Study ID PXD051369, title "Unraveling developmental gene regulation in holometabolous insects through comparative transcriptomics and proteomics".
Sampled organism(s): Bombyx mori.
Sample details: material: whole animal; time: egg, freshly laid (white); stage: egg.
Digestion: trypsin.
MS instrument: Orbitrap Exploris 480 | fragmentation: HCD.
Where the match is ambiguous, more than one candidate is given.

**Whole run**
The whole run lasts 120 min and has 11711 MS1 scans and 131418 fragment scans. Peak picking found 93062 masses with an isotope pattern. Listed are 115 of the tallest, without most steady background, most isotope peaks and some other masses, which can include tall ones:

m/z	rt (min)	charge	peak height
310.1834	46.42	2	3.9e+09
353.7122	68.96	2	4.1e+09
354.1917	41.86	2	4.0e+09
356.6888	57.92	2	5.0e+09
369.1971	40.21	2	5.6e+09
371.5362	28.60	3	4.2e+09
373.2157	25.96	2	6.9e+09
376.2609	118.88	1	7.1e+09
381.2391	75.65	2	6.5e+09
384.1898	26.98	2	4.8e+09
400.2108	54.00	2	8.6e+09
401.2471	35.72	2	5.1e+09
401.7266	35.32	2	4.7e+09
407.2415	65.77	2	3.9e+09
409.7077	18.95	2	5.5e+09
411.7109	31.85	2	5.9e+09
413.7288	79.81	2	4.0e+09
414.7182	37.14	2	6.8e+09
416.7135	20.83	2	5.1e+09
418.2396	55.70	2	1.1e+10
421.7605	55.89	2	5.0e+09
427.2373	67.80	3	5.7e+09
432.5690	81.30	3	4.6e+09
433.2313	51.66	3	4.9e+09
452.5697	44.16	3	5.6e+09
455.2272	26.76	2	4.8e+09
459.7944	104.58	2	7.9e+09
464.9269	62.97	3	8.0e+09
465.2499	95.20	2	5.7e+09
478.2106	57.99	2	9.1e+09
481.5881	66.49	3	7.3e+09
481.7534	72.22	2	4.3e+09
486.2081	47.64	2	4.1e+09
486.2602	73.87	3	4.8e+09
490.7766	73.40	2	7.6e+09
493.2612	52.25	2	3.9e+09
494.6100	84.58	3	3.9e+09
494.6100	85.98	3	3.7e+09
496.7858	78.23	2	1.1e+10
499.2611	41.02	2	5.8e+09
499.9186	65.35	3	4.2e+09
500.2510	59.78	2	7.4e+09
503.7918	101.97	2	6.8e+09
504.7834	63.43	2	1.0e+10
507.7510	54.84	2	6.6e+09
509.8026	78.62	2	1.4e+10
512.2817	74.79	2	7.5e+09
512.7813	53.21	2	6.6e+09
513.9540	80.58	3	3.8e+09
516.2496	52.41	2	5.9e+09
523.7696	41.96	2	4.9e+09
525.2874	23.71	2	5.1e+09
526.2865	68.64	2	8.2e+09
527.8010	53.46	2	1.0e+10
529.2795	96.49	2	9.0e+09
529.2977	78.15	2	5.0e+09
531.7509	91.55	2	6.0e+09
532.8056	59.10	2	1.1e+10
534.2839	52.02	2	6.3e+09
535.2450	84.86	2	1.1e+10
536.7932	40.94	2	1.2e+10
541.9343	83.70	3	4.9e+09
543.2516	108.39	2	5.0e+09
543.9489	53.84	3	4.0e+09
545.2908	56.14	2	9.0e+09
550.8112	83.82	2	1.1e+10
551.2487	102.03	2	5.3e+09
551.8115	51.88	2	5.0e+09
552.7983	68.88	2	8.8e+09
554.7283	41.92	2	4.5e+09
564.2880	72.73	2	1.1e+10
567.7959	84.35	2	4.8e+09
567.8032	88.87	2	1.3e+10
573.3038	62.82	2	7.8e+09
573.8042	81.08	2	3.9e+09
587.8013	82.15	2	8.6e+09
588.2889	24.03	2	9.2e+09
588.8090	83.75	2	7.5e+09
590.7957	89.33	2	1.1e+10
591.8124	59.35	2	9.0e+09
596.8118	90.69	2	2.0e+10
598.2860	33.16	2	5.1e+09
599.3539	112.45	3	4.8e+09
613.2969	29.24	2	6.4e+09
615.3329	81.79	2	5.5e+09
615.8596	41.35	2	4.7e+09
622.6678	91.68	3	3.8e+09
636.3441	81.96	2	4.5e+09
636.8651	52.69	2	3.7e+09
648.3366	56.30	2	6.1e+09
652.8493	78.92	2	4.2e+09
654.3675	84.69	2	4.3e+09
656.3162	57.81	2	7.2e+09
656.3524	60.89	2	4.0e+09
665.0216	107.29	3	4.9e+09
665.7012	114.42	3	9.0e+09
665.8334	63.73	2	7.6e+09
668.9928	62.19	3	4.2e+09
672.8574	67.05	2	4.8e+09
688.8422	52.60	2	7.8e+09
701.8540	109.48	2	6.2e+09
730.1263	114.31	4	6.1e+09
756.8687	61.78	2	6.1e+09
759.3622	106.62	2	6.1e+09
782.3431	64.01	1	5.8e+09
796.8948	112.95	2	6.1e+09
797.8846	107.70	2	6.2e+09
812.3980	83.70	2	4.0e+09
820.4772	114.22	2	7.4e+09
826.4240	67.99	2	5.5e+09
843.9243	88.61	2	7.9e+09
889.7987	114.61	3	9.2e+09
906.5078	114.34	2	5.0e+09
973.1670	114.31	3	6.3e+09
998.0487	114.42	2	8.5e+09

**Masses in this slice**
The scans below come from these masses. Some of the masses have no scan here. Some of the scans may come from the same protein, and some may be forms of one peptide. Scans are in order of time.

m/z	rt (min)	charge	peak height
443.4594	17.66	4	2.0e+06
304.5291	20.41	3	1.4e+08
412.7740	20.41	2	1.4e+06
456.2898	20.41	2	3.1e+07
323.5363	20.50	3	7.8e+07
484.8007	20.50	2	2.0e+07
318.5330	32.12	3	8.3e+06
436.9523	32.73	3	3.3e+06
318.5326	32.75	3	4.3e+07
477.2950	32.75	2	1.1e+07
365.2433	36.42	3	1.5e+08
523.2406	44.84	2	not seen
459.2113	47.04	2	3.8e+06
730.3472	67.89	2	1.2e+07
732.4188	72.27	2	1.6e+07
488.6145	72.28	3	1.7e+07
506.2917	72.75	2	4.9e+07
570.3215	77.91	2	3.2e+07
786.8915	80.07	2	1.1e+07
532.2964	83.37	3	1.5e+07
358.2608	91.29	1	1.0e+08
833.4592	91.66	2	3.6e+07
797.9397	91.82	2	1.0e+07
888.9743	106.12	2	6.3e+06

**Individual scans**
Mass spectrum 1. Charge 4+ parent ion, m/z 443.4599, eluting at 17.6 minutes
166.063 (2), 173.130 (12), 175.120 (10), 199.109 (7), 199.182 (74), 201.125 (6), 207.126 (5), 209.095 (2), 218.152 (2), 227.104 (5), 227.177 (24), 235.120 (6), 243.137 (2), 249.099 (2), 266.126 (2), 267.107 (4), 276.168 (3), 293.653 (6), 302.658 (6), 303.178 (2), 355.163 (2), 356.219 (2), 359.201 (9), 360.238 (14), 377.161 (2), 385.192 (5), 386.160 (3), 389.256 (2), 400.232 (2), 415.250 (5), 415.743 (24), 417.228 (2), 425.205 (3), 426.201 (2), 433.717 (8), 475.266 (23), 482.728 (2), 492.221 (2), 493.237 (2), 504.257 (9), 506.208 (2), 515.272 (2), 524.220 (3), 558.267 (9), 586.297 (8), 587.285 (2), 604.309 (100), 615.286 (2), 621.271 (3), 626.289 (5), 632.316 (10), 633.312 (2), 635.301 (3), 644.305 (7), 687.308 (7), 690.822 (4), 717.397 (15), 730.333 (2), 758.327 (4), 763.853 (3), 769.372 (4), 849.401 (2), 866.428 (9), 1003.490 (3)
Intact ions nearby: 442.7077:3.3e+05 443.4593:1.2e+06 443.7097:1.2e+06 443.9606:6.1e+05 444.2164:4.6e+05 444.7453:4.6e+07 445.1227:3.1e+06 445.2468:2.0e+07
Top candidate: FPEQHEHPHQSNQR
Conf.: high
Runners-up: none
Source protein: Vitellogenin (VG, Q27309)
Fragment matches: y1+ 175.120, y2+ 303.178, y6++ 385.192, y3+ 417.228, y7-NH3++ 425.205, y7++ 433.717, y8-H2O++ 493.237, y4+ 504.257, y5-NH3+ 615.286, y10-H2O++ 626.289, y5+ 632.316, y10++ 635.301, y11-NH3++ 690.822, y12++ 763.853, y6+ 769.372, y7-NH3+ 849.401, y7+ 866.428, y8+ 1003.490

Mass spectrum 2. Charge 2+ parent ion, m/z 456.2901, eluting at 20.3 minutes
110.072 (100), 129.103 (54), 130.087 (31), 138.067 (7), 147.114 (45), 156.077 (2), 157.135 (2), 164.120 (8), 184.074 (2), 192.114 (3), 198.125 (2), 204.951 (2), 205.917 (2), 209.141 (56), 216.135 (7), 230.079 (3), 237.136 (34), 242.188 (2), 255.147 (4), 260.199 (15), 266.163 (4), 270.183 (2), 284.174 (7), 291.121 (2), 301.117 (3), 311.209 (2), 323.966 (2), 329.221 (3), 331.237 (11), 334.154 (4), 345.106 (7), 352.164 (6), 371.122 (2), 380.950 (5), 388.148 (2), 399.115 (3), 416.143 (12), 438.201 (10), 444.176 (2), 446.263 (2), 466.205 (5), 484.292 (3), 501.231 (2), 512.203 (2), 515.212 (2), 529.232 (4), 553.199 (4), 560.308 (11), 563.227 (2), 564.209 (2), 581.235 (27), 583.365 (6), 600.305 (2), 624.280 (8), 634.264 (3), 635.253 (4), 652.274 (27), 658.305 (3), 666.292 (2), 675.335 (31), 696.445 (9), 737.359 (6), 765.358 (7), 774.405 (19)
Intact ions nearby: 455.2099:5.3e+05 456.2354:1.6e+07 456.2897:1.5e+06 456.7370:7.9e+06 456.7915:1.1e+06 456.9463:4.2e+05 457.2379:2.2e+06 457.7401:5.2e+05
Top candidate: SKLVTVHK
Conf.: fairly high
Runners-up: none
Source protein: Vitellogenin (VG, Q27309)
Fragment matches: Imm-H 110.072, y1-H2O+ 129.103, y1-NH3+ 130.087, y1+ 147.114, b2-H2O+ 198.125, b2+ 216.135, y2-H2O+ 266.163, y2+ 284.174, b3-H2O+ 311.209, b3+ 329.221, y4+ 484.292, y5+ 583.365, y6+ 696.445

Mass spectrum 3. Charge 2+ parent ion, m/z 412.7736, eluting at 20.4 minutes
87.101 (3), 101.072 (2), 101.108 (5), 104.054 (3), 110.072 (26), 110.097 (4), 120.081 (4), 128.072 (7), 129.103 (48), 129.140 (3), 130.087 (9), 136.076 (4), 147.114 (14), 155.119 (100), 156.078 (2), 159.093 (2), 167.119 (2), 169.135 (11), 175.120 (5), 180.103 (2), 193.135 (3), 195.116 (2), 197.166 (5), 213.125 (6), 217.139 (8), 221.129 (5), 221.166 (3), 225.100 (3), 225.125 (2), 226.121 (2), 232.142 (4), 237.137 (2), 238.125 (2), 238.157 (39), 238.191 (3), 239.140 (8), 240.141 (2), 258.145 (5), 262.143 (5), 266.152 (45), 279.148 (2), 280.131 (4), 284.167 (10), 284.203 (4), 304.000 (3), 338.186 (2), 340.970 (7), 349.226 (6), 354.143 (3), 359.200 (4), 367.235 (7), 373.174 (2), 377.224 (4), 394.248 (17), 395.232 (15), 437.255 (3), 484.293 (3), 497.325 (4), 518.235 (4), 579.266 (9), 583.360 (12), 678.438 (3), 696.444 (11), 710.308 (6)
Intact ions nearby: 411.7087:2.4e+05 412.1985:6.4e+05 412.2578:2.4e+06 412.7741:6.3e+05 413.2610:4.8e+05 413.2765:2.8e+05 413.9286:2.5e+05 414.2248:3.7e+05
Against scan 2, this peptide measures about 87.03 Da lighter. The two peak together, so the shorter may have broken off the longer in the ion source. Shared peaks include that scan's y1+, y4+, y5+ and y6+.
Top candidate: KLVTVHK
Conf.: medium
Runners-up: none
Source protein: Vitellogenin (VG, Q27309), if the peptide is right
Fragment matches: a1+ 101.108, Imm-H 110.072, y1-H2O+ 129.103, y1-NH3+ 130.087, y1+ 147.114, y4+ 484.293, y5+ 583.360, b6+ 678.438, y6+ 696.444

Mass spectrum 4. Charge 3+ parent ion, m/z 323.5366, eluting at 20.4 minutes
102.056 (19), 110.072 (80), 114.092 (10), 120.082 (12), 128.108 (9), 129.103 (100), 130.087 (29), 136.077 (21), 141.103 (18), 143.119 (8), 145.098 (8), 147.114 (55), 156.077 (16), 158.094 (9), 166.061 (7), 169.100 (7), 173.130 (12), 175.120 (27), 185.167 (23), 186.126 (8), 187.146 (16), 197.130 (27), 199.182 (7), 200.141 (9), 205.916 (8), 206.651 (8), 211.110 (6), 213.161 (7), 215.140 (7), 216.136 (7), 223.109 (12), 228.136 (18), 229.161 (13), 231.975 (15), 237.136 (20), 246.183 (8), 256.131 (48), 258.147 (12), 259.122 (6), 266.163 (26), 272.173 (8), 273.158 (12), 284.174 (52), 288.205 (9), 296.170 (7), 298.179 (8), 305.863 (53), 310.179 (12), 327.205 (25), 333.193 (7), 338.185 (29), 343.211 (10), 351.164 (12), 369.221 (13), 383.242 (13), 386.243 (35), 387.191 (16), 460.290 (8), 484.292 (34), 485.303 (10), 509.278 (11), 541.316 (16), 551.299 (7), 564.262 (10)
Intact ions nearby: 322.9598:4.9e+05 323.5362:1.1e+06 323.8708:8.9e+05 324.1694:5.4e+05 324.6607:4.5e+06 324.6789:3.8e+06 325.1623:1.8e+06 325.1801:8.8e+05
Compared with scan 2, the neutral mass is about 57.02 Da heavier. The peaks in common include that scan's y1+, y2+ and y4+. Shifted by that mass: that scan's b2+ to 273.158, b3+ to 386.243.
Top candidate: SK[Carbamidomethyl]LVTVHK
Conf.: low
Runners-up: [Carbamidomethyl]-SKLVTVHK [very low]
Source protein: Vitellogenin (VG, Q27309), if the peptide is right
Fragment matches (first sequence): Imm-H 110.072, y1-H2O+ 129.103, y1-NH3+ 130.087, y1+ 147.114, b2-NH3+ 256.131, y2-H2O+ 266.163, b2+ 273.158, y2+ 284.174, internal TVH 338.185, y3+ 383.242, b3+ 386.243, y4+ 484.292

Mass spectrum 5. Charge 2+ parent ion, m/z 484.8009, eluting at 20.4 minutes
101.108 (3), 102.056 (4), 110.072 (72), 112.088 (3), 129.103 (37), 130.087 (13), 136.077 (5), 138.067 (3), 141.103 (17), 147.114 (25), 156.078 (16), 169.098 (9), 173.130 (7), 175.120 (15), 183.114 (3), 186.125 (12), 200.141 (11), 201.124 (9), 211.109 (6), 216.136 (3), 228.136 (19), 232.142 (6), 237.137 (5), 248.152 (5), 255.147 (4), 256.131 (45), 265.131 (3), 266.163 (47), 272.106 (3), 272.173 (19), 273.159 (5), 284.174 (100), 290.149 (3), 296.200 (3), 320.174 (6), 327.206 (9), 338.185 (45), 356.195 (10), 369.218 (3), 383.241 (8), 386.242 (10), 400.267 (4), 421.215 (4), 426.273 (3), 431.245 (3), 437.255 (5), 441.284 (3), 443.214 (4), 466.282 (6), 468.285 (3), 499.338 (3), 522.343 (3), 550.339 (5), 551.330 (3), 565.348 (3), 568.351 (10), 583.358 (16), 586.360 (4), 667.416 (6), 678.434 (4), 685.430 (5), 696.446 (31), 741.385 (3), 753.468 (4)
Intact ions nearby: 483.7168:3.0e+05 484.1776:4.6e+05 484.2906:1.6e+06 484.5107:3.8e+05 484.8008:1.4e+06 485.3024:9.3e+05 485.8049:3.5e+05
Compared with scan 2, this peptide measures about 57.02 Da heavier. Shared peaks include scan 2's y1+, y2+, y5+ and y6+. Moved by the same mass: scan 2's b2+ to 273.159, b3+ to 386.242.
Top candidate: SK[Carbamidomethyl]LVTVHK
Conf.: low
Runners-up: [Carbamidomethyl]-SKLVTVHK [very low]
Source protein: Vitellogenin (VG, Q27309), if the peptide is right
Fragment matches (first sequence): Imm-K 101.108, Imm-H 110.072, y1-H2O+ 129.103, y1-NH3+ 130.087, y1+ 147.114, internal VT-CO 173.130, internal VT-H2O 183.114, internal VT 201.124, internal VH 237.137, b2-H2O+ 255.147, b2-NH3+ 256.131, y2-H2O+ 266.163, b2+ 273.159, y2+ 284.174, internal TVH-H2O 320.174, internal TVH 338.185, b3-NH3+ 369.218, y3+ 383.241, b3+ 386.242, internal VTVH 437.255, y7++ 441.284, y4-H2O+ 466.282, b4-NH3+ 468.285, y5-H2O+ 565.348, b5-H2O+ 568.351, y5+ 583.358, b5+ 586.360, b6-H2O+ 667.416, y6-H2O+ 678.434, b6+ 685.430, y6+ 696.446

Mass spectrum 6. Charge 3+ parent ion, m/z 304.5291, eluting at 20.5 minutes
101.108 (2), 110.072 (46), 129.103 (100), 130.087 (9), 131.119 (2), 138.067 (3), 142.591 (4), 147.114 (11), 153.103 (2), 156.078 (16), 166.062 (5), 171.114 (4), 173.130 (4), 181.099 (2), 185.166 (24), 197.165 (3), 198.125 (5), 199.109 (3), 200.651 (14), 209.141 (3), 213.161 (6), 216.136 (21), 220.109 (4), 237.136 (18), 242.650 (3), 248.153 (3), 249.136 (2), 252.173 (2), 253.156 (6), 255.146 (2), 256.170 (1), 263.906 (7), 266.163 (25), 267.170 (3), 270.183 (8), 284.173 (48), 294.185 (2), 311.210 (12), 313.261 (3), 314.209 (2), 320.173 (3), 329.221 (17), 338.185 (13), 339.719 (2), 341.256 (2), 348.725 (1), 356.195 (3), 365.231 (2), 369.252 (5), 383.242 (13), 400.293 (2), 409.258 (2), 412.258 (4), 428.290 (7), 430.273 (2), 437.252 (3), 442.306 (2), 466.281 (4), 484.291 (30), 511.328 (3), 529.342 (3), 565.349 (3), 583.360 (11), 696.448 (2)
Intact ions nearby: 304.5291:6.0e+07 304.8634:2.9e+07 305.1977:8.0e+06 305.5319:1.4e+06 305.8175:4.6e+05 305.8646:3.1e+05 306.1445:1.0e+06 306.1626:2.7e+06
Same neutral mass as scan 2, at another charge and at about the same time. Recurring here: that scan's b2+, b3+, y1+, y2+, y4+, y5+ and y6+.
Top candidate: SKLVTVHK
Conf.: high
Runners-up: none
Source protein: Vitellogenin (VG, Q27309)
Fragment matches: Imm-K 101.108, Imm-H 110.072, y1-H2O+ 129.103, y1-NH3+ 130.087, y2++ 142.591, y1+ 147.114, internal LV-CO 185.166, b2-H2O+ 198.125, b2-NH3+ 199.109, internal VH-CO 209.141, internal LV 213.161, b2+ 216.136, internal VH 237.136, y4++ 242.650, b5-H2O++ 256.170, y2-H2O+ 266.163, y2+ 284.173, b3-H2O+ 311.210, internal LVT 314.209, internal TVH-H2O 320.173, b3+ 329.221, internal TVH 338.185, y6-H2O++ 339.719, internal KLV 341.256, y6++ 348.725, y3-H2O+ 365.231, y3+ 383.242, a4+ 400.293, b4+ 428.290, internal VTVH 437.252, internal KLVT 442.306, y4-H2O+ 466.281, y4+ 484.291, b5-H2O+ 511.328, b5+ 529.342, y5-H2O+ 565.349, y5+ 583.360, y6+ 696.448

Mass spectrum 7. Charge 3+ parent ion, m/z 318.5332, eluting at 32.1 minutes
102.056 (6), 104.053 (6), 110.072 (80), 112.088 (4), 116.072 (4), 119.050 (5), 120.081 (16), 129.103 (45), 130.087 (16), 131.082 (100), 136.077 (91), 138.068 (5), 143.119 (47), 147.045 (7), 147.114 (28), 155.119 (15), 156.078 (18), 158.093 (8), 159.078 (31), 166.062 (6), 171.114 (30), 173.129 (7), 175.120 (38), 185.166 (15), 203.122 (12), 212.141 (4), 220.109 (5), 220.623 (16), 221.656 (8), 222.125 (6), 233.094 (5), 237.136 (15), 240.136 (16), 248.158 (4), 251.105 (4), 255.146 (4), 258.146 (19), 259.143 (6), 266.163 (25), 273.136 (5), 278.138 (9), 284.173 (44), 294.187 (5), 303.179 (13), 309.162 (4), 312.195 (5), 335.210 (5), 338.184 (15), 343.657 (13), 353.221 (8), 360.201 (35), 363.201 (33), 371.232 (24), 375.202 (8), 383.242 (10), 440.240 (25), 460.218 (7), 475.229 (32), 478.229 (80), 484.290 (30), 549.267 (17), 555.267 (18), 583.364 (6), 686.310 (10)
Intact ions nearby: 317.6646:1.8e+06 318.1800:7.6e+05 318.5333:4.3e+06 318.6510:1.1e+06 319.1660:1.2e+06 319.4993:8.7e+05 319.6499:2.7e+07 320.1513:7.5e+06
Against scan 2, the neutral mass is about 42.01 Da heavier. Shared peaks include scan 2's y1+, y2+, y4+ and y5+. Moved by the same mass: that scan's b2+ to 258.146, b3+ to 371.232.
Top candidate: [Acetyl]-SKLVTVHK
Conf.: medium
Runners-up: SK[Acetyl]LVTVHK [very low]
Source protein: Vitellogenin (VG, Q27309)
Fragment matches (first sequence): a1+ 102.056, Imm-H 110.072, y1-H2O+ 129.103, y1-NH3+ 130.087, y1+ 147.114, b2-H2O+ 240.136, b2+ 258.146, y2-H2O+ 266.163, y2+ 284.173, internal TVH 338.184, b3-H2O+ 353.221, b3+ 371.232, y3+ 383.242, y4+ 484.290, y5+ 583.364

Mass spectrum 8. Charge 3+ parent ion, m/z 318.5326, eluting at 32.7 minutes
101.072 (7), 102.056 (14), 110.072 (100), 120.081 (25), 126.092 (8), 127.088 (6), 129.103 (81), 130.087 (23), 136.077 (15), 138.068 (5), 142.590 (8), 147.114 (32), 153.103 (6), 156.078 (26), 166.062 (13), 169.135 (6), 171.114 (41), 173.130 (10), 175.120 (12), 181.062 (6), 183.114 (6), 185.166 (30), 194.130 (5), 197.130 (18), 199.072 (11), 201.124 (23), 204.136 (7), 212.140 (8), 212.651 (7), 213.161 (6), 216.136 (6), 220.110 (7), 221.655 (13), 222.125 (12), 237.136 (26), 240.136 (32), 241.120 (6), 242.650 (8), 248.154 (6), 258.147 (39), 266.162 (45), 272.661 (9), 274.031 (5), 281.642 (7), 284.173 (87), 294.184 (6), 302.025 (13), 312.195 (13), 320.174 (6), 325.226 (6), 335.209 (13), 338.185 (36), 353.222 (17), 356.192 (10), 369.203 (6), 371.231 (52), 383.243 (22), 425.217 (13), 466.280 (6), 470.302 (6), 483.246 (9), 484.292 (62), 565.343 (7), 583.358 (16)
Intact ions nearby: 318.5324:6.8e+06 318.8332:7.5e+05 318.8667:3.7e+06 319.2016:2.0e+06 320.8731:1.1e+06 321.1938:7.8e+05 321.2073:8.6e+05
Against scan 2, this peptide measures about 42.01 Da heavier. The peaks in common include that scan's y1+, y2+, y4+ and y5+. Shifted by that mass: that scan's b2+ to 258.147, b3+ to 371.231.
Top candidate: [Acetyl]-SKLVTVHK
Conf.: fairly high
Runners-up: none
Source protein: Vitellogenin (VG, Q27309)
Fragment matches: a1+ 102.056, Imm-H 110.072, y1-H2O+ 129.103, y1-NH3+ 130.087, y2++ 142.590, y1+ 147.114, internal VT-CO 173.130, internal VT-H2O 183.114, internal LV-CO 185.166, internal VT 201.124, internal LV 213.161, internal VH 237.136, b2-H2O+ 240.136, b2-NH3+ 241.120, y4++ 242.650, b2+ 258.147, y2-H2O+ 266.162, y2+ 284.173, internal TVH-H2O 320.174, internal TVH 338.185, b3-H2O+ 353.222, b3+ 371.231, y3+ 383.243, y4-H2O+ 466.280, b4+ 470.302, y4+ 484.292, y5+ 583.358

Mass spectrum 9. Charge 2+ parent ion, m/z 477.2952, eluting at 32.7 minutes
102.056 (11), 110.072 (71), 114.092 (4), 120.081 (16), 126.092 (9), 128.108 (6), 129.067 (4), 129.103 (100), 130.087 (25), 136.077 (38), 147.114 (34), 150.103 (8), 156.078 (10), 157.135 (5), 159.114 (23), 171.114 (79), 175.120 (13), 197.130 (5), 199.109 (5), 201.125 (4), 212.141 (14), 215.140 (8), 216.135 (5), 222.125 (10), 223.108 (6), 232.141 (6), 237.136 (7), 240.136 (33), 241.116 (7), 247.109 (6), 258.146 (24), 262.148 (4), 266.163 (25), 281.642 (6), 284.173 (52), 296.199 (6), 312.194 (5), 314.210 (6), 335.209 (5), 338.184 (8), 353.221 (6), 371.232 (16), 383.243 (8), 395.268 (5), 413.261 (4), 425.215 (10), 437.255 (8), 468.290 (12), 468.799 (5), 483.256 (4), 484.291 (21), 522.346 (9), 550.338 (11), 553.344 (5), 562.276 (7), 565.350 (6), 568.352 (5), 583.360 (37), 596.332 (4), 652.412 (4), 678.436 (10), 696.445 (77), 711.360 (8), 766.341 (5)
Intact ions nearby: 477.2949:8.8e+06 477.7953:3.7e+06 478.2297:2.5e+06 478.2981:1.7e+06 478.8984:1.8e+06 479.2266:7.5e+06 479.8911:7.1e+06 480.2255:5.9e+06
The same neutral mass as scan 8, in a different charge state and at about the same time. The peaks in common include scan 8's b2+, b3+, y1+, y2+, y3+, y4+ and y5+.
Top candidate: [Acetyl]-SKLVTVHK
Conf.: fairly high
Runners-up: none
Source protein: Vitellogenin (VG, Q27309)
Fragment matches: a1+ 102.056, Imm-H 110.072, y1-H2O+ 129.103, y1-NH3+ 130.087, y1+ 147.114, internal VT 201.125, internal VH 237.136, b2-H2O+ 240.136, b2+ 258.146, y2-H2O+ 266.163, y2+ 284.173, internal LVT-H2O 296.199, internal LVT 314.210, internal TVH 338.184, b3-H2O+ 353.221, b3+ 371.232, y3+ 383.243, internal VTVH 437.255, prec-H2O++ 468.290, y4+ 484.291, b5-H2O+ 553.344, y5-H2O+ 565.350, y5+ 583.360, b6-H2O+ 652.412, y6-H2O+ 678.436, y6+ 696.445

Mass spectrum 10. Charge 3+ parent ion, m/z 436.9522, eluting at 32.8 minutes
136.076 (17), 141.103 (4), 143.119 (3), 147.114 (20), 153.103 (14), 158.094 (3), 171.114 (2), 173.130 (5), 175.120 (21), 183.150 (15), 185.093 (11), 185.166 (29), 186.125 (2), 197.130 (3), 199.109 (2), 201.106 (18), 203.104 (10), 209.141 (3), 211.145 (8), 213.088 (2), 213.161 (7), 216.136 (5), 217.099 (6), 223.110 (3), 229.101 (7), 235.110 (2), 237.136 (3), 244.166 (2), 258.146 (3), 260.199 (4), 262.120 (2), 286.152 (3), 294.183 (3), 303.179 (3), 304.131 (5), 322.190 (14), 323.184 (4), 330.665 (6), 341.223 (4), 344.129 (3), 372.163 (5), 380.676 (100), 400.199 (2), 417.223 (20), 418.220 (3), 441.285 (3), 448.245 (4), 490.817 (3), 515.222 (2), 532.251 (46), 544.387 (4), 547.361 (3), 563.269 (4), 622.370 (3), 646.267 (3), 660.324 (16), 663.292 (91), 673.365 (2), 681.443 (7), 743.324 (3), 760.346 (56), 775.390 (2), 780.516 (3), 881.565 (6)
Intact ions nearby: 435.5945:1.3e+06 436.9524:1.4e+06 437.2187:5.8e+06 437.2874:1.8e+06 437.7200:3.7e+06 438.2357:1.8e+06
Top candidate: SKLVTVHK[Carbamidomethyl]VLK
Conf.: low
Runners-up: none
Source protein: Vitellogenin (VG, Q27309), if the peptide is right
Fragment matches: y1+ 147.114, b2-NH3+ 199.109, b2+ 216.136, y2+ 260.199, y5++ 341.223, y7++ 441.285, y8++ 490.817, y4+ 544.387, y9++ 547.361, y5+ 681.443, y6+ 780.516, y7+ 881.565

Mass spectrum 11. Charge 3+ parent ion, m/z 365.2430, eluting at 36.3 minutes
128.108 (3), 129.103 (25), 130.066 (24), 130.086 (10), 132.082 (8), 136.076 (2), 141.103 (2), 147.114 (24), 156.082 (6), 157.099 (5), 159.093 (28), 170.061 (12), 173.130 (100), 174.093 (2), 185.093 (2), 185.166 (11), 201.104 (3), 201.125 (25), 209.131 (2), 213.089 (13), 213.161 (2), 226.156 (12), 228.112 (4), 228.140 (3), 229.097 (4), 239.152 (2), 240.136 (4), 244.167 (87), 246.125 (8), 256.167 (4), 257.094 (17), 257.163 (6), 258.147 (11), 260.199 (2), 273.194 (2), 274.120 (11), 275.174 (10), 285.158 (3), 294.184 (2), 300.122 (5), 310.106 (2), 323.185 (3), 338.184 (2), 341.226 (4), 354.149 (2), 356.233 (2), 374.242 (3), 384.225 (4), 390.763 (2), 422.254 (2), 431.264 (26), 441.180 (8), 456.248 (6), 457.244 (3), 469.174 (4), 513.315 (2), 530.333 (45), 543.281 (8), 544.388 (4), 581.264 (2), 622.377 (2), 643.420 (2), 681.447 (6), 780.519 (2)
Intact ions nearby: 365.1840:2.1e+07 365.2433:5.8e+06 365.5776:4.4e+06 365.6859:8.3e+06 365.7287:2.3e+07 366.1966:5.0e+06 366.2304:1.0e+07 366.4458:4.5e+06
Top candidate: LVTVHK[Carbamidomethyl]VLK
Conf.: very low
Runners-up: none
Source protein: Vitellogenin (VG, Q27309), if the peptide is right
Fragment matches: y1-H2O+ 129.103, y1-NH3+ 130.086, y1+ 147.114, a2+ 185.166, b2+ 213.161, y2+ 260.199, y5++ 341.226, y6++ 390.763, y4+ 544.388, y5+ 681.447, y6+ 780.519

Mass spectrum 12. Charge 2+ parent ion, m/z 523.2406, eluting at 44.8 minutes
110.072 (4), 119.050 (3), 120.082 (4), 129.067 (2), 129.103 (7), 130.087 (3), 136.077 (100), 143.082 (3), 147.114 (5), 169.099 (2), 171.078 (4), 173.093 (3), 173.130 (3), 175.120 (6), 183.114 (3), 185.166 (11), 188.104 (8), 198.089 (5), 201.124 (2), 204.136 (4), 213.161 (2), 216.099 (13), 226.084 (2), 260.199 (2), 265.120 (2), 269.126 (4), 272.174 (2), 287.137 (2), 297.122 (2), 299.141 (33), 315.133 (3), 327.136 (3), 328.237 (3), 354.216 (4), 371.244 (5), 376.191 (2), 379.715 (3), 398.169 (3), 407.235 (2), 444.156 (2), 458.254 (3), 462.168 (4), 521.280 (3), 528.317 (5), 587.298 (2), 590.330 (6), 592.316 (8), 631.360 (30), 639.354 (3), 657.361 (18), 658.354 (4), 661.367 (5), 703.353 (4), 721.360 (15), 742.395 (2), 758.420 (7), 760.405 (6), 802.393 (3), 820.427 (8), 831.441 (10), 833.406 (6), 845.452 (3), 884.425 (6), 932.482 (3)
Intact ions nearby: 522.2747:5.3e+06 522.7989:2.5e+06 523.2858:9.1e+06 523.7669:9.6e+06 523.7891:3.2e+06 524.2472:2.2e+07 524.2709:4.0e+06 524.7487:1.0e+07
Top candidate: QDSGAEWPR
Conf.: medium
Runners-up: none
Source protein: Vitellogenin (VG, Q27309), if the peptide is right
Fragment matches: y1+ 175.120, a2+ 216.099, b2-H2O+ 226.084, y2+ 272.174, y3+ 458.254, y4+ 587.298, y7+ 802.393

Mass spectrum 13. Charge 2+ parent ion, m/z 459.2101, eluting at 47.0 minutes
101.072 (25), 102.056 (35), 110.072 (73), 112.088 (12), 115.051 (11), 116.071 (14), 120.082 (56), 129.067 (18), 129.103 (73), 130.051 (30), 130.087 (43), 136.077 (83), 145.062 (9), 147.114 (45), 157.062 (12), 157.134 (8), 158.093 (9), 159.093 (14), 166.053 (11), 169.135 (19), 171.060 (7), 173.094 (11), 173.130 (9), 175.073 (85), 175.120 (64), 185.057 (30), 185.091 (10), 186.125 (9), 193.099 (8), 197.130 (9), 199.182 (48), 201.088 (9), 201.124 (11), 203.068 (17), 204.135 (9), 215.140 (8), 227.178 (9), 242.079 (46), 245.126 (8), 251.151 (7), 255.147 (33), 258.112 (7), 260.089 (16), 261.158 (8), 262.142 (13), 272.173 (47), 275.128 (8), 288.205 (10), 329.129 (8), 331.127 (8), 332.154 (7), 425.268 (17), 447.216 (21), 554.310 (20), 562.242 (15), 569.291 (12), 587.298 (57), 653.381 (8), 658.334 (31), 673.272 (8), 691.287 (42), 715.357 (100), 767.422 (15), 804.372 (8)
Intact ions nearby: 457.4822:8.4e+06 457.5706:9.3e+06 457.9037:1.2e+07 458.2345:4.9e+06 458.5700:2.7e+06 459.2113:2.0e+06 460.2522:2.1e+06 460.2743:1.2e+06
Top candidate: DSGAEWPR
Conf.: high
Runners-up: none
Source protein: Vitellogenin (VG, Q27309)
Fragment matches: Imm-E 102.056, Imm-R-NH3 112.088, y1-NH3+ 158.093, Imm-W 159.093, a2+ 175.073, y1+ 175.120, b2-H2O+ 185.057, b2+ 203.068, b3-H2O+ 242.079, y2-NH3+ 255.147, internal GAE 258.112, b3+ 260.089, y2+ 272.173, b4+ 331.127, y4-H2O+ 569.291, y4+ 587.298, y5+ 658.334, y6+ 715.357

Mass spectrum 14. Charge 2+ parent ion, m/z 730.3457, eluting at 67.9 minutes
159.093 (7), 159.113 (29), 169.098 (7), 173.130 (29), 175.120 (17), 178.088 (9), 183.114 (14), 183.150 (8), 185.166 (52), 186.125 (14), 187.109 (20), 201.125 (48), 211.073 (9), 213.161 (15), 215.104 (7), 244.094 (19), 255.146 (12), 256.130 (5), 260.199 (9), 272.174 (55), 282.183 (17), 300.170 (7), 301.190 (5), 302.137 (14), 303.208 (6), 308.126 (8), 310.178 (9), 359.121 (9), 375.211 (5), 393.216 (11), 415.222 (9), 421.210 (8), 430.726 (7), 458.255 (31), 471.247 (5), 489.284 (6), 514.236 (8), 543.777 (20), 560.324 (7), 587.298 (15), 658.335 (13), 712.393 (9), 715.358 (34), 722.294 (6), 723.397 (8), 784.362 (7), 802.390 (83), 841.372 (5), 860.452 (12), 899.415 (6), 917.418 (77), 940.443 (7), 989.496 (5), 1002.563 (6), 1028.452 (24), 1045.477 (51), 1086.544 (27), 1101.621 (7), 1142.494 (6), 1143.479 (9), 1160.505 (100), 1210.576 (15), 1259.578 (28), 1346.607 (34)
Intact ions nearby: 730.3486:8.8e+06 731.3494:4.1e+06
Against scan 13, this peptide measures about 542.27 Da heavier. Shared peaks include scan 13's y1+, y2+, y4+, y5+ and y6+.
Top candidate: ISVDQDSGAEWPR
Conf.: high
Runners-up: none
Source protein: Vitellogenin (VG, Q27309)
Fragment matches: Imm-W 159.093, internal SV-CO 159.113, internal SV-H2O 169.098, a2+ 173.130, y1+ 175.120, b2-H2O+ 183.114, internal SV 187.109, b2+ 201.125, internal VD 215.104, internal DQ 244.094, y2-NH3+ 255.146, y2+ 272.174, b3-H2O+ 282.183, internal SVD 302.137, internal DQD 359.121, b4+ 415.222, y3+ 458.255, y9-H2O++ 514.236, y4+ 587.298, y5+ 658.335, y6+ 715.358, y7+ 802.390, y8-H2O+ 899.415, y8+ 917.418, y9-NH3+ 1028.452, y9+ 1045.477, y10-H2O+ 1142.494, y10-NH3+ 1143.479, y10+ 1160.505, y11+ 1259.578, y12+ 1346.607

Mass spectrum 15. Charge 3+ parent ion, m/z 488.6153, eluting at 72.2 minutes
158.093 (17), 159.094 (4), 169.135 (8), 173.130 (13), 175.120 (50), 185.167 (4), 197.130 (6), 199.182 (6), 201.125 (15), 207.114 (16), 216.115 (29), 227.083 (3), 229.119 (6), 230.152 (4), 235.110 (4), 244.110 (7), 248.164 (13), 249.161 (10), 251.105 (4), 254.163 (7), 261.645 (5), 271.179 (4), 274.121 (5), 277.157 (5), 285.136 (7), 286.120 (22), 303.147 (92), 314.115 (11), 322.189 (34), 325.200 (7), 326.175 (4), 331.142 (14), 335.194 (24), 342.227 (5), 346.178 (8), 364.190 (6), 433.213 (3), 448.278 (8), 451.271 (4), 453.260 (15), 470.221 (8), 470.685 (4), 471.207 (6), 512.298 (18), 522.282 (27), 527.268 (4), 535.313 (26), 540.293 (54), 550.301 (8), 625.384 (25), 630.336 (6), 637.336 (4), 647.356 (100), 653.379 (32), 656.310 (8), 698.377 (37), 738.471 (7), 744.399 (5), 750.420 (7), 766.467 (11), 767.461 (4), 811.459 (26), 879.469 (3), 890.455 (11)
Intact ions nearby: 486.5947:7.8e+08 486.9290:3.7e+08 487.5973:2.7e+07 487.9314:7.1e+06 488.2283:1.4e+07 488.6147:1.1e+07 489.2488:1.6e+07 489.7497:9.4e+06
Top candidate: RPAQSILYSLSTK
Conf.: high
Runners-up: none
Source protein: Vitellogenin (VG, Q27309)
Fragment matches: y3-H2O++ 159.094, y2-H2O+ 230.152, y2+ 248.164, b2+ 254.163, b5-H2O++ 261.645, b3+ 325.200, y3+ 335.194, internal LYS-H2O 346.178, internal LYS 364.190, y4+ 448.278, b4+ 453.260, a5+ 512.298, b5-H2O+ 522.282, y5+ 535.313, b5+ 540.293, a6+ 625.384, b6+ 653.379, y6+ 698.377, a7+ 738.471, b7+ 766.467, y7+ 811.459

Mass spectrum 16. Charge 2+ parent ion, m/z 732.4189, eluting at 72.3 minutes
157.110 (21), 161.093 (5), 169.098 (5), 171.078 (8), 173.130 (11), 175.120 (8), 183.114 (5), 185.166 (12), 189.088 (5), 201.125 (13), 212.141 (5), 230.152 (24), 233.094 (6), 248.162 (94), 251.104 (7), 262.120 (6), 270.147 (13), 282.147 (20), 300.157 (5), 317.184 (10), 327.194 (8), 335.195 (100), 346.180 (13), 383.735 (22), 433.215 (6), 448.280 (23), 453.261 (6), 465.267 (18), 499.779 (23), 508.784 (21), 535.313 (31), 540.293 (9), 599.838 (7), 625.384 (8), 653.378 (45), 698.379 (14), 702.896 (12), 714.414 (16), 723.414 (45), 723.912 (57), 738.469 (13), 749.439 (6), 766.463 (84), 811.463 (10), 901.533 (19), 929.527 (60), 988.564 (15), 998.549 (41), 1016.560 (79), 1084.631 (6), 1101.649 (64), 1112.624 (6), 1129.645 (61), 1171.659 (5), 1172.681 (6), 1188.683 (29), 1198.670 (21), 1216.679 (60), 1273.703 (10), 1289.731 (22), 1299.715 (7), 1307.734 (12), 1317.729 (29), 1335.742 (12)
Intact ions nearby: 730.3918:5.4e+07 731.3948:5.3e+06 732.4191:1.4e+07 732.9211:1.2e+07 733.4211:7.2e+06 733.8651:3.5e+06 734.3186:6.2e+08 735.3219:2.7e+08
The same neutral mass as scan 15, in a different charge state and at about the same time. The peaks in common include scan 15's b6+, b7+, y2+, y3+, y4+, y5+, y6+ and y7+.
Top candidate: RPAQSILYSLSTK
Conf.: high
Runners-up: none
Source protein: Vitellogenin (VG, Q27309)
Fragment matches: internal ST-CO 161.093, internal PA 169.098, internal ST-H2O 171.078, internal SI-CO 173.130, internal SI-H2O 183.114, internal ST 189.088, internal SI 201.125, y2-H2O+ 230.152, internal YS-H2O 233.094, y2+ 248.162, internal YS 251.104, y3-H2O+ 317.184, b6++ 327.194, y3+ 335.195, b7++ 383.735, y4+ 448.280, b4+ 453.261, b8++ 465.267, b9-H2O++ 499.779, b9++ 508.784, y5+ 535.313, b5+ 540.293, b11-H2O++ 599.838, a6+ 625.384, b6+ 653.378, y6+ 698.379, prec-H2O++ 723.414, prec-NH3++ 723.912, a7+ 738.469, b7-NH3+ 749.439, b7+ 766.463, y7+ 811.463, a8+ 901.533, b8+ 929.527, a9+ 988.564, b9-H2O+ 998.549, b9+ 1016.560, a10+ 1101.649, b10-NH3+ 1112.624, b10+ 1129.645, a11+ 1188.683, b11-H2O+ 1198.670, b11+ 1216.679, y12-H2O+ 1289.731, b12-H2O+ 1299.715, y12+ 1307.734, b12+ 1317.729

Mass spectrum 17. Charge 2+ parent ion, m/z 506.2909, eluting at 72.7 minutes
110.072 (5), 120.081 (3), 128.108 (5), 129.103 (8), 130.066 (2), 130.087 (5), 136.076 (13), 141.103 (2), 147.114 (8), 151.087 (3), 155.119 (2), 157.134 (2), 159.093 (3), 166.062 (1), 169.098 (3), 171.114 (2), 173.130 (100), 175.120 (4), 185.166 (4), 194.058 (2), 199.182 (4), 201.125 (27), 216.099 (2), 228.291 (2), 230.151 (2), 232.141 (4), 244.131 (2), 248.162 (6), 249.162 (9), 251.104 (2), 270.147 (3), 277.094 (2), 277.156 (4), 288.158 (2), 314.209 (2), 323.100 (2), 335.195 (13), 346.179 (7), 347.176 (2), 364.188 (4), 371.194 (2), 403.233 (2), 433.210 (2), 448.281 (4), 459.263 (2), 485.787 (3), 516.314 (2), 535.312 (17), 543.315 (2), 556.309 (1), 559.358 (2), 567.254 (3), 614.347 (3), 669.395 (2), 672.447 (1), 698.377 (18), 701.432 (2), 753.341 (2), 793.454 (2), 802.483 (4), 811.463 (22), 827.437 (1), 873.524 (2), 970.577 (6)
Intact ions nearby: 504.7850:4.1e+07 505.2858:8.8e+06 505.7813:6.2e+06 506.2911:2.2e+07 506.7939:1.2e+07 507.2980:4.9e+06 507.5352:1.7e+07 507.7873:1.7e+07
Against scan 16, the neutral mass is about 452.26 Da lighter. The peaks in common include scan 16's y2+, y3+, y4+, y5+, y6+ and y7+. Moved by the same mass: that scan's b6+ to 201.125 (b2+ here), b7+ to 314.209 (b3+ here).
Top candidate: SILYSLSTK
Conf.: high
Runners-up: none
Source protein: Vitellogenin (VG, Q27309)
Fragment matches: y1-H2O+ 129.103, y1-NH3+ 130.087, Imm-Y 136.076, y1+ 147.114, a2+ 173.130, b2+ 201.125, y2-H2O+ 230.151, y2+ 248.162, internal LY-CO 249.162, internal YS 251.104, internal SLS-H2O 270.147, internal LY 277.156, internal SLS 288.158, b3+ 314.209, y3+ 335.195, internal LYS-H2O 346.179, internal LYS 364.188, y4+ 448.281, b4-H2O+ 459.263, y5+ 535.312, y6+ 698.377, y7-H2O+ 793.454, y7+ 811.463

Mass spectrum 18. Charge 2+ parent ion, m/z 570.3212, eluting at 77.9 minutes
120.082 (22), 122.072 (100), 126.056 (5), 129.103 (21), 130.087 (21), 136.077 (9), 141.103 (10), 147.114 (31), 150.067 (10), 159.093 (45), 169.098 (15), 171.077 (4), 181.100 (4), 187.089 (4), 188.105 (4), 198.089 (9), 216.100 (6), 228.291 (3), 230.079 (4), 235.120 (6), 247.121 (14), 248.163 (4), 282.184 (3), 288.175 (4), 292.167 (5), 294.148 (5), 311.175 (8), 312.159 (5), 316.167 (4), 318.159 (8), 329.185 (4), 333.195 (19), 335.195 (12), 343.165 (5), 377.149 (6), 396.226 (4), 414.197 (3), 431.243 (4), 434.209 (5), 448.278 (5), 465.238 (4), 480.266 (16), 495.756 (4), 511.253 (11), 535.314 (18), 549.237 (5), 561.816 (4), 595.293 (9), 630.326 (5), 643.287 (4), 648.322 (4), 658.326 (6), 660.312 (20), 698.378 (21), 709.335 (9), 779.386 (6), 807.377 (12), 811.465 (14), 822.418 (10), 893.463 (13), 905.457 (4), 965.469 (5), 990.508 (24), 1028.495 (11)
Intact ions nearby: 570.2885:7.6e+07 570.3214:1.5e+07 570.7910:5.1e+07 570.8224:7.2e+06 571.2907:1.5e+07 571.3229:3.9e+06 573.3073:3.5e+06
Compared with scan 17, the neutral mass is about 128.06 Da heavier. Recurring here: scan 17's y1+, y2+, y3+, y4+, y5+, y6+ and y7+. Moved by the same mass: that scan's b2+ to 329.185 (b3+ here).
Top candidate: QSILYSLSTK
Conf.: high
Runners-up: none
Source protein: Vitellogenin (VG, Q27309)
Fragment matches: y1-H2O+ 129.103, y1-NH3+ 130.087, Imm-Y 136.077, y1+ 147.114, a2+ 188.105, b2-H2O+ 198.089, b2+ 216.100, y2+ 248.163, b3-H2O+ 311.175, b3-NH3+ 312.159, b3+ 329.185, y3+ 335.195, y4+ 448.278, y5+ 535.314, prec-NH3++ 561.816, y6+ 698.378, y7+ 811.465

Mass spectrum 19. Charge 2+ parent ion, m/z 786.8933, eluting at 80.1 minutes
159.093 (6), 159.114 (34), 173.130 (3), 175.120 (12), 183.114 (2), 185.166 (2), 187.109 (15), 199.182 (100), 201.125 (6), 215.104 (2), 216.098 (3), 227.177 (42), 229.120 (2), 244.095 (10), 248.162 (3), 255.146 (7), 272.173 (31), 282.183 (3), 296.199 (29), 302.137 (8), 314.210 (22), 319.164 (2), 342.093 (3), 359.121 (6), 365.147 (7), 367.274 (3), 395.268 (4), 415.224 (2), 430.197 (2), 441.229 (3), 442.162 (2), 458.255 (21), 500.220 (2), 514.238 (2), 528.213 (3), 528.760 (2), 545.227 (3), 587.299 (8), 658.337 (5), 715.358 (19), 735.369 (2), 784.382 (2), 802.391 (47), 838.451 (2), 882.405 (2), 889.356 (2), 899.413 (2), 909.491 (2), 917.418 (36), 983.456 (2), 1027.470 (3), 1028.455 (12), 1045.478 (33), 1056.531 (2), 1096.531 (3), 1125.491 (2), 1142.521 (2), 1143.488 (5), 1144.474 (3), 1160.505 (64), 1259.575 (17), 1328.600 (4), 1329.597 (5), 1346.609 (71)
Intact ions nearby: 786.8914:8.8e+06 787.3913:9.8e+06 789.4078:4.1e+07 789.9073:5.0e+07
Relative to scan 14, this peptide measures about 113.10 Da heavier. Recurring here: scan 14's y5+, y6+, y7+, y8+, y9+, y10+, y11+ and y12+.
Top candidate: LISVDQDSGAEWPR
Conf.: high
Runners-up: none
Source protein: Vitellogenin (VG, Q27309)
Fragment matches: Imm-W 159.093, internal SV-CO 159.114, internal IS-CO 173.130, y1+ 175.120, internal IS-H2O 183.114, internal SV 187.109, a2+ 199.182, internal IS 201.125, internal VD 215.104, internal SGA 216.098, b2+ 227.177, internal DQ 244.095, y2-NH3+ 255.146, y2+ 272.173, b3-H2O+ 296.199, internal SVD 302.137, b3+ 314.210, internal DQD 359.121, b4-H2O+ 395.268, internal ISVD 415.224, internal SVDQ 430.197, y3-NH3+ 441.229, y3+ 458.255, y9-H2O++ 514.238, y4+ 587.299, y5+ 658.337, y6+ 715.358, y7-H2O+ 784.382, y7+ 802.391, y8-H2O+ 899.413, y8+ 917.418, y9-H2O+ 1027.470, y9-NH3+ 1028.455, y9+ 1045.478, y10-NH3+ 1143.488, y10+ 1160.505, y11+ 1259.575, y12-H2O+ 1328.600, y12-H2O+ 13C 1329.597, y12+ 1346.609

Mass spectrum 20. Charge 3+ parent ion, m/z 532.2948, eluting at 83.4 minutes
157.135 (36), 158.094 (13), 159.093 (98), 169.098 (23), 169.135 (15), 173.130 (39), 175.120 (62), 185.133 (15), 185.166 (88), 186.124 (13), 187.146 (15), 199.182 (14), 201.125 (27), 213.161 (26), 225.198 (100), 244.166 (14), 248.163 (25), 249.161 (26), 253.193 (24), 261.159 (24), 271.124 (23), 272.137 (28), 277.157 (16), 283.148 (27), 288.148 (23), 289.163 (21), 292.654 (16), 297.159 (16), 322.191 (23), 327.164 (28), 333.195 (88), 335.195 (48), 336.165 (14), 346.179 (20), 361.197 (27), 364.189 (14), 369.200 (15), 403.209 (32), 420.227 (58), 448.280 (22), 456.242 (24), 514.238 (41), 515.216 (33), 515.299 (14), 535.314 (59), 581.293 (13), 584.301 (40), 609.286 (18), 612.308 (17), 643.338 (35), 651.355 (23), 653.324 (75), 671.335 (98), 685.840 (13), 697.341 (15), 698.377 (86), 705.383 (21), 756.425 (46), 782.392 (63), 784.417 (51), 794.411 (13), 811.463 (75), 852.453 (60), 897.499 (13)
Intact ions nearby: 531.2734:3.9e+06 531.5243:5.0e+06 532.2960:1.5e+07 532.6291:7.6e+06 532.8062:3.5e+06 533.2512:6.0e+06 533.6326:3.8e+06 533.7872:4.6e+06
Relative to scan 15, this peptide measures about 131.04 Da heavier. Shared peaks include that scan's y2+, y3+, y4+, y5+, y6+ and y7+. Moved by the same mass: that scan's b3+ to 456.242 (b4+ here), b4+ to 584.301 (b5+ here), b5+ to 671.335 (b6+ here), b6+ to 784.417 (b7+ here), b7+ to 897.499 (b8+ here).
Top candidate: MRPAQSILYSLSTK
Conf.: high
Runners-up: none
Source protein: Vitellogenin (VG, Q27309)
Fragment matches: y2+ 248.163, b2-NH3+ 271.124, b2+ 288.148, b5++ 292.654, internal PAQ 297.159, b6-H2O++ 327.164, y3+ 335.195, internal LYS-H2O 346.179, internal LYS 364.189, y4+ 448.280, b4+ 456.242, y5+ 535.314, b5+ 584.301, a6+ 643.338, b6-H2O+ 653.324, b6+ 671.335, y6+ 698.377, a7+ 756.425, b7+ 784.417, y7+ 811.463, b8+ 897.499

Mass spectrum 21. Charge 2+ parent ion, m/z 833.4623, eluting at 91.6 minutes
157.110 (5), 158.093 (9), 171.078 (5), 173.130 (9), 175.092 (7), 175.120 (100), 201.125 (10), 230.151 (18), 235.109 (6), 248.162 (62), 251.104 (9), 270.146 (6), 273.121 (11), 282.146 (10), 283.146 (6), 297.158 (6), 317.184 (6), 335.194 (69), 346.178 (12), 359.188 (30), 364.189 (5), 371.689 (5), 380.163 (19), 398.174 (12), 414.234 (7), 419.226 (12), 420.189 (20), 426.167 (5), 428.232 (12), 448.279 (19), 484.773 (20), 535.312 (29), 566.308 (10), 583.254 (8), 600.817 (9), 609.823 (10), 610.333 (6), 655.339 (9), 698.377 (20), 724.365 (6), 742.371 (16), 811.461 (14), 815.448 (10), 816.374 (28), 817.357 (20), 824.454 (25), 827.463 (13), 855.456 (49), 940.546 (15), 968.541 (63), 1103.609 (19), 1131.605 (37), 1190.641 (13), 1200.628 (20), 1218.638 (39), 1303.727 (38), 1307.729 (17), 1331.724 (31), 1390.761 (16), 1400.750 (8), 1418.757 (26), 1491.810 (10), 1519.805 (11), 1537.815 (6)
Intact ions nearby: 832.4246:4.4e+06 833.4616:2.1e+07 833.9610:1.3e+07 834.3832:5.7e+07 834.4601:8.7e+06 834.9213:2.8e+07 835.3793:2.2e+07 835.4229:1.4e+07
Against scan 20, the neutral mass is about 71.05 Da heavier. Recurring here: scan 20's y2+, y3+, y4+, y5+, y6+ and y7+. Shifted by that mass: that scan's b2+ to 359.188 (b3+ here), b5+ to 655.339 (b6+ here), b6+ to 742.371 (b7+ here), b7+ to 855.456 (b8+ here), b8+ to 968.541 (b9+ here).
Top candidate: AMRPAQSILYSLSTK
Conf.: high
Runners-up: none
Source protein: Vitellogenin (VG, Q27309)
Fragment matches: internal SI-CO 173.130, a2+ 175.092, internal SI 201.125, y2-H2O+ 230.151, y2+ 248.162, internal YS 251.104, internal PAQ 297.158, y3-H2O+ 317.184, y3+ 335.194, internal LYS-H2O 346.178, b3+ 359.188, internal LYS 364.189, b7++ 371.689, b8-H2O++ 419.226, b8++ 428.232, y4+ 448.279, b9++ 484.773, y5+ 535.312, b10++ 566.308, b11-H2O++ 600.817, b11++ 609.823, b6+ 655.339, y6+ 698.377, b7-H2O+ 724.365, b7+ 742.371, y7+ 811.461, prec-H2O++ 824.454, a8+ 827.463, b8+ 855.456, a9+ 940.546, b9+ 968.541, a10+ 1103.609, b10+ 1131.605, a11+ 1190.641, b11-H2O+ 1200.628, b11+ 1218.638, a12+ 1303.727, y12+ 1307.729, b12+ 1331.724, a13+ 1390.761, b13-H2O+ 1400.750, b13+ 1418.757, a14+ 1491.810, b14+ 1519.805

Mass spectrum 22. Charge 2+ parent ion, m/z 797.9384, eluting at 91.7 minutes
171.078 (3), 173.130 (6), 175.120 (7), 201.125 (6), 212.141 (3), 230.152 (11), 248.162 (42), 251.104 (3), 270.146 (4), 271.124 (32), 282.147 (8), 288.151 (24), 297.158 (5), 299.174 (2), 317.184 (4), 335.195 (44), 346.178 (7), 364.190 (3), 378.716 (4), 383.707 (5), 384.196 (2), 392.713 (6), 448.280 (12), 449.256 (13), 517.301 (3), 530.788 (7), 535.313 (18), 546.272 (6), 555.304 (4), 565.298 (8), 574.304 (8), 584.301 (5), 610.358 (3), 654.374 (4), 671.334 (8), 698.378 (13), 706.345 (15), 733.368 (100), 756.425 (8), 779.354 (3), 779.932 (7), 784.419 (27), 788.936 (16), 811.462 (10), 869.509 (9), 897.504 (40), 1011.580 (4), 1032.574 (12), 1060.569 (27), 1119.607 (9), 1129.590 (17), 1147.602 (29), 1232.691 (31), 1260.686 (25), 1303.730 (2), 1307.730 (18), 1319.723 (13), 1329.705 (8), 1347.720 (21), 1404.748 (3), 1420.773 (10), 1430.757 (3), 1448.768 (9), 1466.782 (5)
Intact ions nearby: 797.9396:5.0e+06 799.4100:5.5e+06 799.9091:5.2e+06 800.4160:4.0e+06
The same neutral mass as scan 20, at another charge, but 8 min later. Shared peaks include that scan's b7+, b8+, y2+, y3+, y4+, y5+, y6+ and y7+.
Top candidate: MRPAQSILYSLSTK
Conf.: high
Runners-up: none
Source protein: Vitellogenin (VG, Q27309)
Fragment matches: internal SI-CO 173.130, internal SI 201.125, y2-H2O+ 230.152, y2+ 248.162, internal YS 251.104, b2-NH3+ 271.124, b2+ 288.151, internal PAQ 297.158, y3-H2O+ 317.184, y3+ 335.195, internal LYS-H2O 346.178, internal LYS 364.190, b7-H2O++ 383.707, b7-NH3++ 384.196, b7++ 392.713, y4+ 448.280, b8++ 449.256, y5-H2O+ 517.301, b9++ 530.788, y5+ 535.313, b10-H2O++ 565.298, b10++ 574.304, b5+ 584.301, internal PAQSIL 610.358, y12++ 654.374, b6+ 671.334, y6+ 698.378, a7+ 756.425, b7+ 784.419, prec-H2O++ 788.936, y7+ 811.462, a8+ 869.509, b8+ 897.504, y9+ 1011.580, a9+ 1032.574, b9+ 1060.569, a10+ 1119.607, b10-H2O+ 1129.590, b10+ 1147.602, a11+ 1232.691, b11+ 1260.686, y12+ 1307.730, a12+ 1319.723, b12-H2O+ 1329.705, b12+ 1347.720, a13+ 1420.773, b13-H2O+ 1430.757, b13+ 1448.768

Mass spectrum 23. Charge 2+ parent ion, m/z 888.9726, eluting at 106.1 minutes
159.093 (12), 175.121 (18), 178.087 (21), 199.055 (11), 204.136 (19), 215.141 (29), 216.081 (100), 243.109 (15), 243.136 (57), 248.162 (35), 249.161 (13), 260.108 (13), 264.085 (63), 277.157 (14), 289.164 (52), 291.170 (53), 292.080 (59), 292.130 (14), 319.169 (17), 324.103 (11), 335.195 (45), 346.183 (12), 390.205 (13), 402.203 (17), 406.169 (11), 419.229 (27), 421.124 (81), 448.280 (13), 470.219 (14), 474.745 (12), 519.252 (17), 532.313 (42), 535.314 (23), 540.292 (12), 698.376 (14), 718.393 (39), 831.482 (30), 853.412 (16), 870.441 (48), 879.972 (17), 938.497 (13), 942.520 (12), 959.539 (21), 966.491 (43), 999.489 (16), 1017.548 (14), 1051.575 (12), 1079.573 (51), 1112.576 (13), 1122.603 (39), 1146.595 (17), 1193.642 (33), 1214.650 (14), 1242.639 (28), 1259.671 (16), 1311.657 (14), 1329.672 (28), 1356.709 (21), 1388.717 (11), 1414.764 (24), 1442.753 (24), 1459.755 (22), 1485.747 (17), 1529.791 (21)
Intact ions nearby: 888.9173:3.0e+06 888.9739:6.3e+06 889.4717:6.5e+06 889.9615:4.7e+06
Top candidate: AGAMRPAQ[Ammonia-loss]SILYSLSTK
Conf.: low
Runners-up: none
Source protein: Vitellogenin (VG, Q27309), if the peptide is right
Fragment matches: y2+ 248.162, internal GAM 260.108, y3+ 335.195, y4+ 448.280, b5-NH3+ 470.219, b10-H2O++ 474.745, y5+ 535.314, b11++ 540.292, y6+ 698.376, b9+ 853.412, prec-H2O++ 879.972, a10+ 938.497, b10+ 966.491, a11+ 1051.575, b11+ 1079.573, y10+ 1122.603, y11+ 1193.642, a12+ 1214.650, b12+ 1242.639, b13-H2O+ 1311.657, b13+ 1329.672, a14+ 1414.764, b14+ 1442.753, b15+ 1529.791

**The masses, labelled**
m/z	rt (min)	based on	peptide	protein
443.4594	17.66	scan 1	FPEQHEHPHQSNQR	VG
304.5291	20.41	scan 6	SKLVTVHK	VG
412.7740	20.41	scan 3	KLVTVHK (uncertain)	VG, if the peptide is right
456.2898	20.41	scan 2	SKLVTVHK	VG
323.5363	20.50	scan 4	SK[Carbamidomethyl]LVTVHK (uncertain)	VG, if the peptide is right
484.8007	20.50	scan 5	SK[Carbamidomethyl]LVTVHK (uncertain)	VG, if the peptide is right
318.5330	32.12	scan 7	[Acetyl]-SKLVTVHK (site uncertain)	VG
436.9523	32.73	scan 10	SKLVTVHK[Carbamidomethyl]VLK (only a guess)	VG, if the peptide is right
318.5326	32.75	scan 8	[Acetyl]-SKLVTVHK	VG
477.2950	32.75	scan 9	[Acetyl]-SKLVTVHK	VG
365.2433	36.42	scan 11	LVTVHK[Carbamidomethyl]VLK (only a guess)	VG, if the peptide is right
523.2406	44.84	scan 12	QDSGAEWPR (uncertain)	VG, if the peptide is right
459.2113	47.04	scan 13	DSGAEWPR	VG
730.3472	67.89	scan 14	ISVDQDSGAEWPR	VG
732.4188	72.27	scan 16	RPAQSILYSLSTK	VG
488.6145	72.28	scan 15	RPAQSILYSLSTK	VG
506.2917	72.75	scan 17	SILYSLSTK	VG
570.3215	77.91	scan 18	QSILYSLSTK	VG
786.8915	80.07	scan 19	LISVDQDSGAEWPR	VG
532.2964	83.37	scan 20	MRPAQSILYSLSTK	VG
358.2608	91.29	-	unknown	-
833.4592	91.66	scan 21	AMRPAQSILYSLSTK	VG
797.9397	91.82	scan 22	MRPAQSILYSLSTK	VG
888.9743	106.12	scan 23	AGAMRPAQ[Ammonia-loss]SILYSLSTK (only a guess)	VG, if the peptide is right

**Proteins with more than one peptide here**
- Scans 1, 2, 6, 7, 8, 9, 13, 14, 15, 16, 17, 18, 19, 20, 21 and 22: 10 peptides of Vitellogenin (VG, Q27309). These scans cover residues 298-311, 314-328, 350-363 and 371-378 of its 1782 residues. Scans 3, 4, 5, 10, 11, 12 and 23 may belong here too.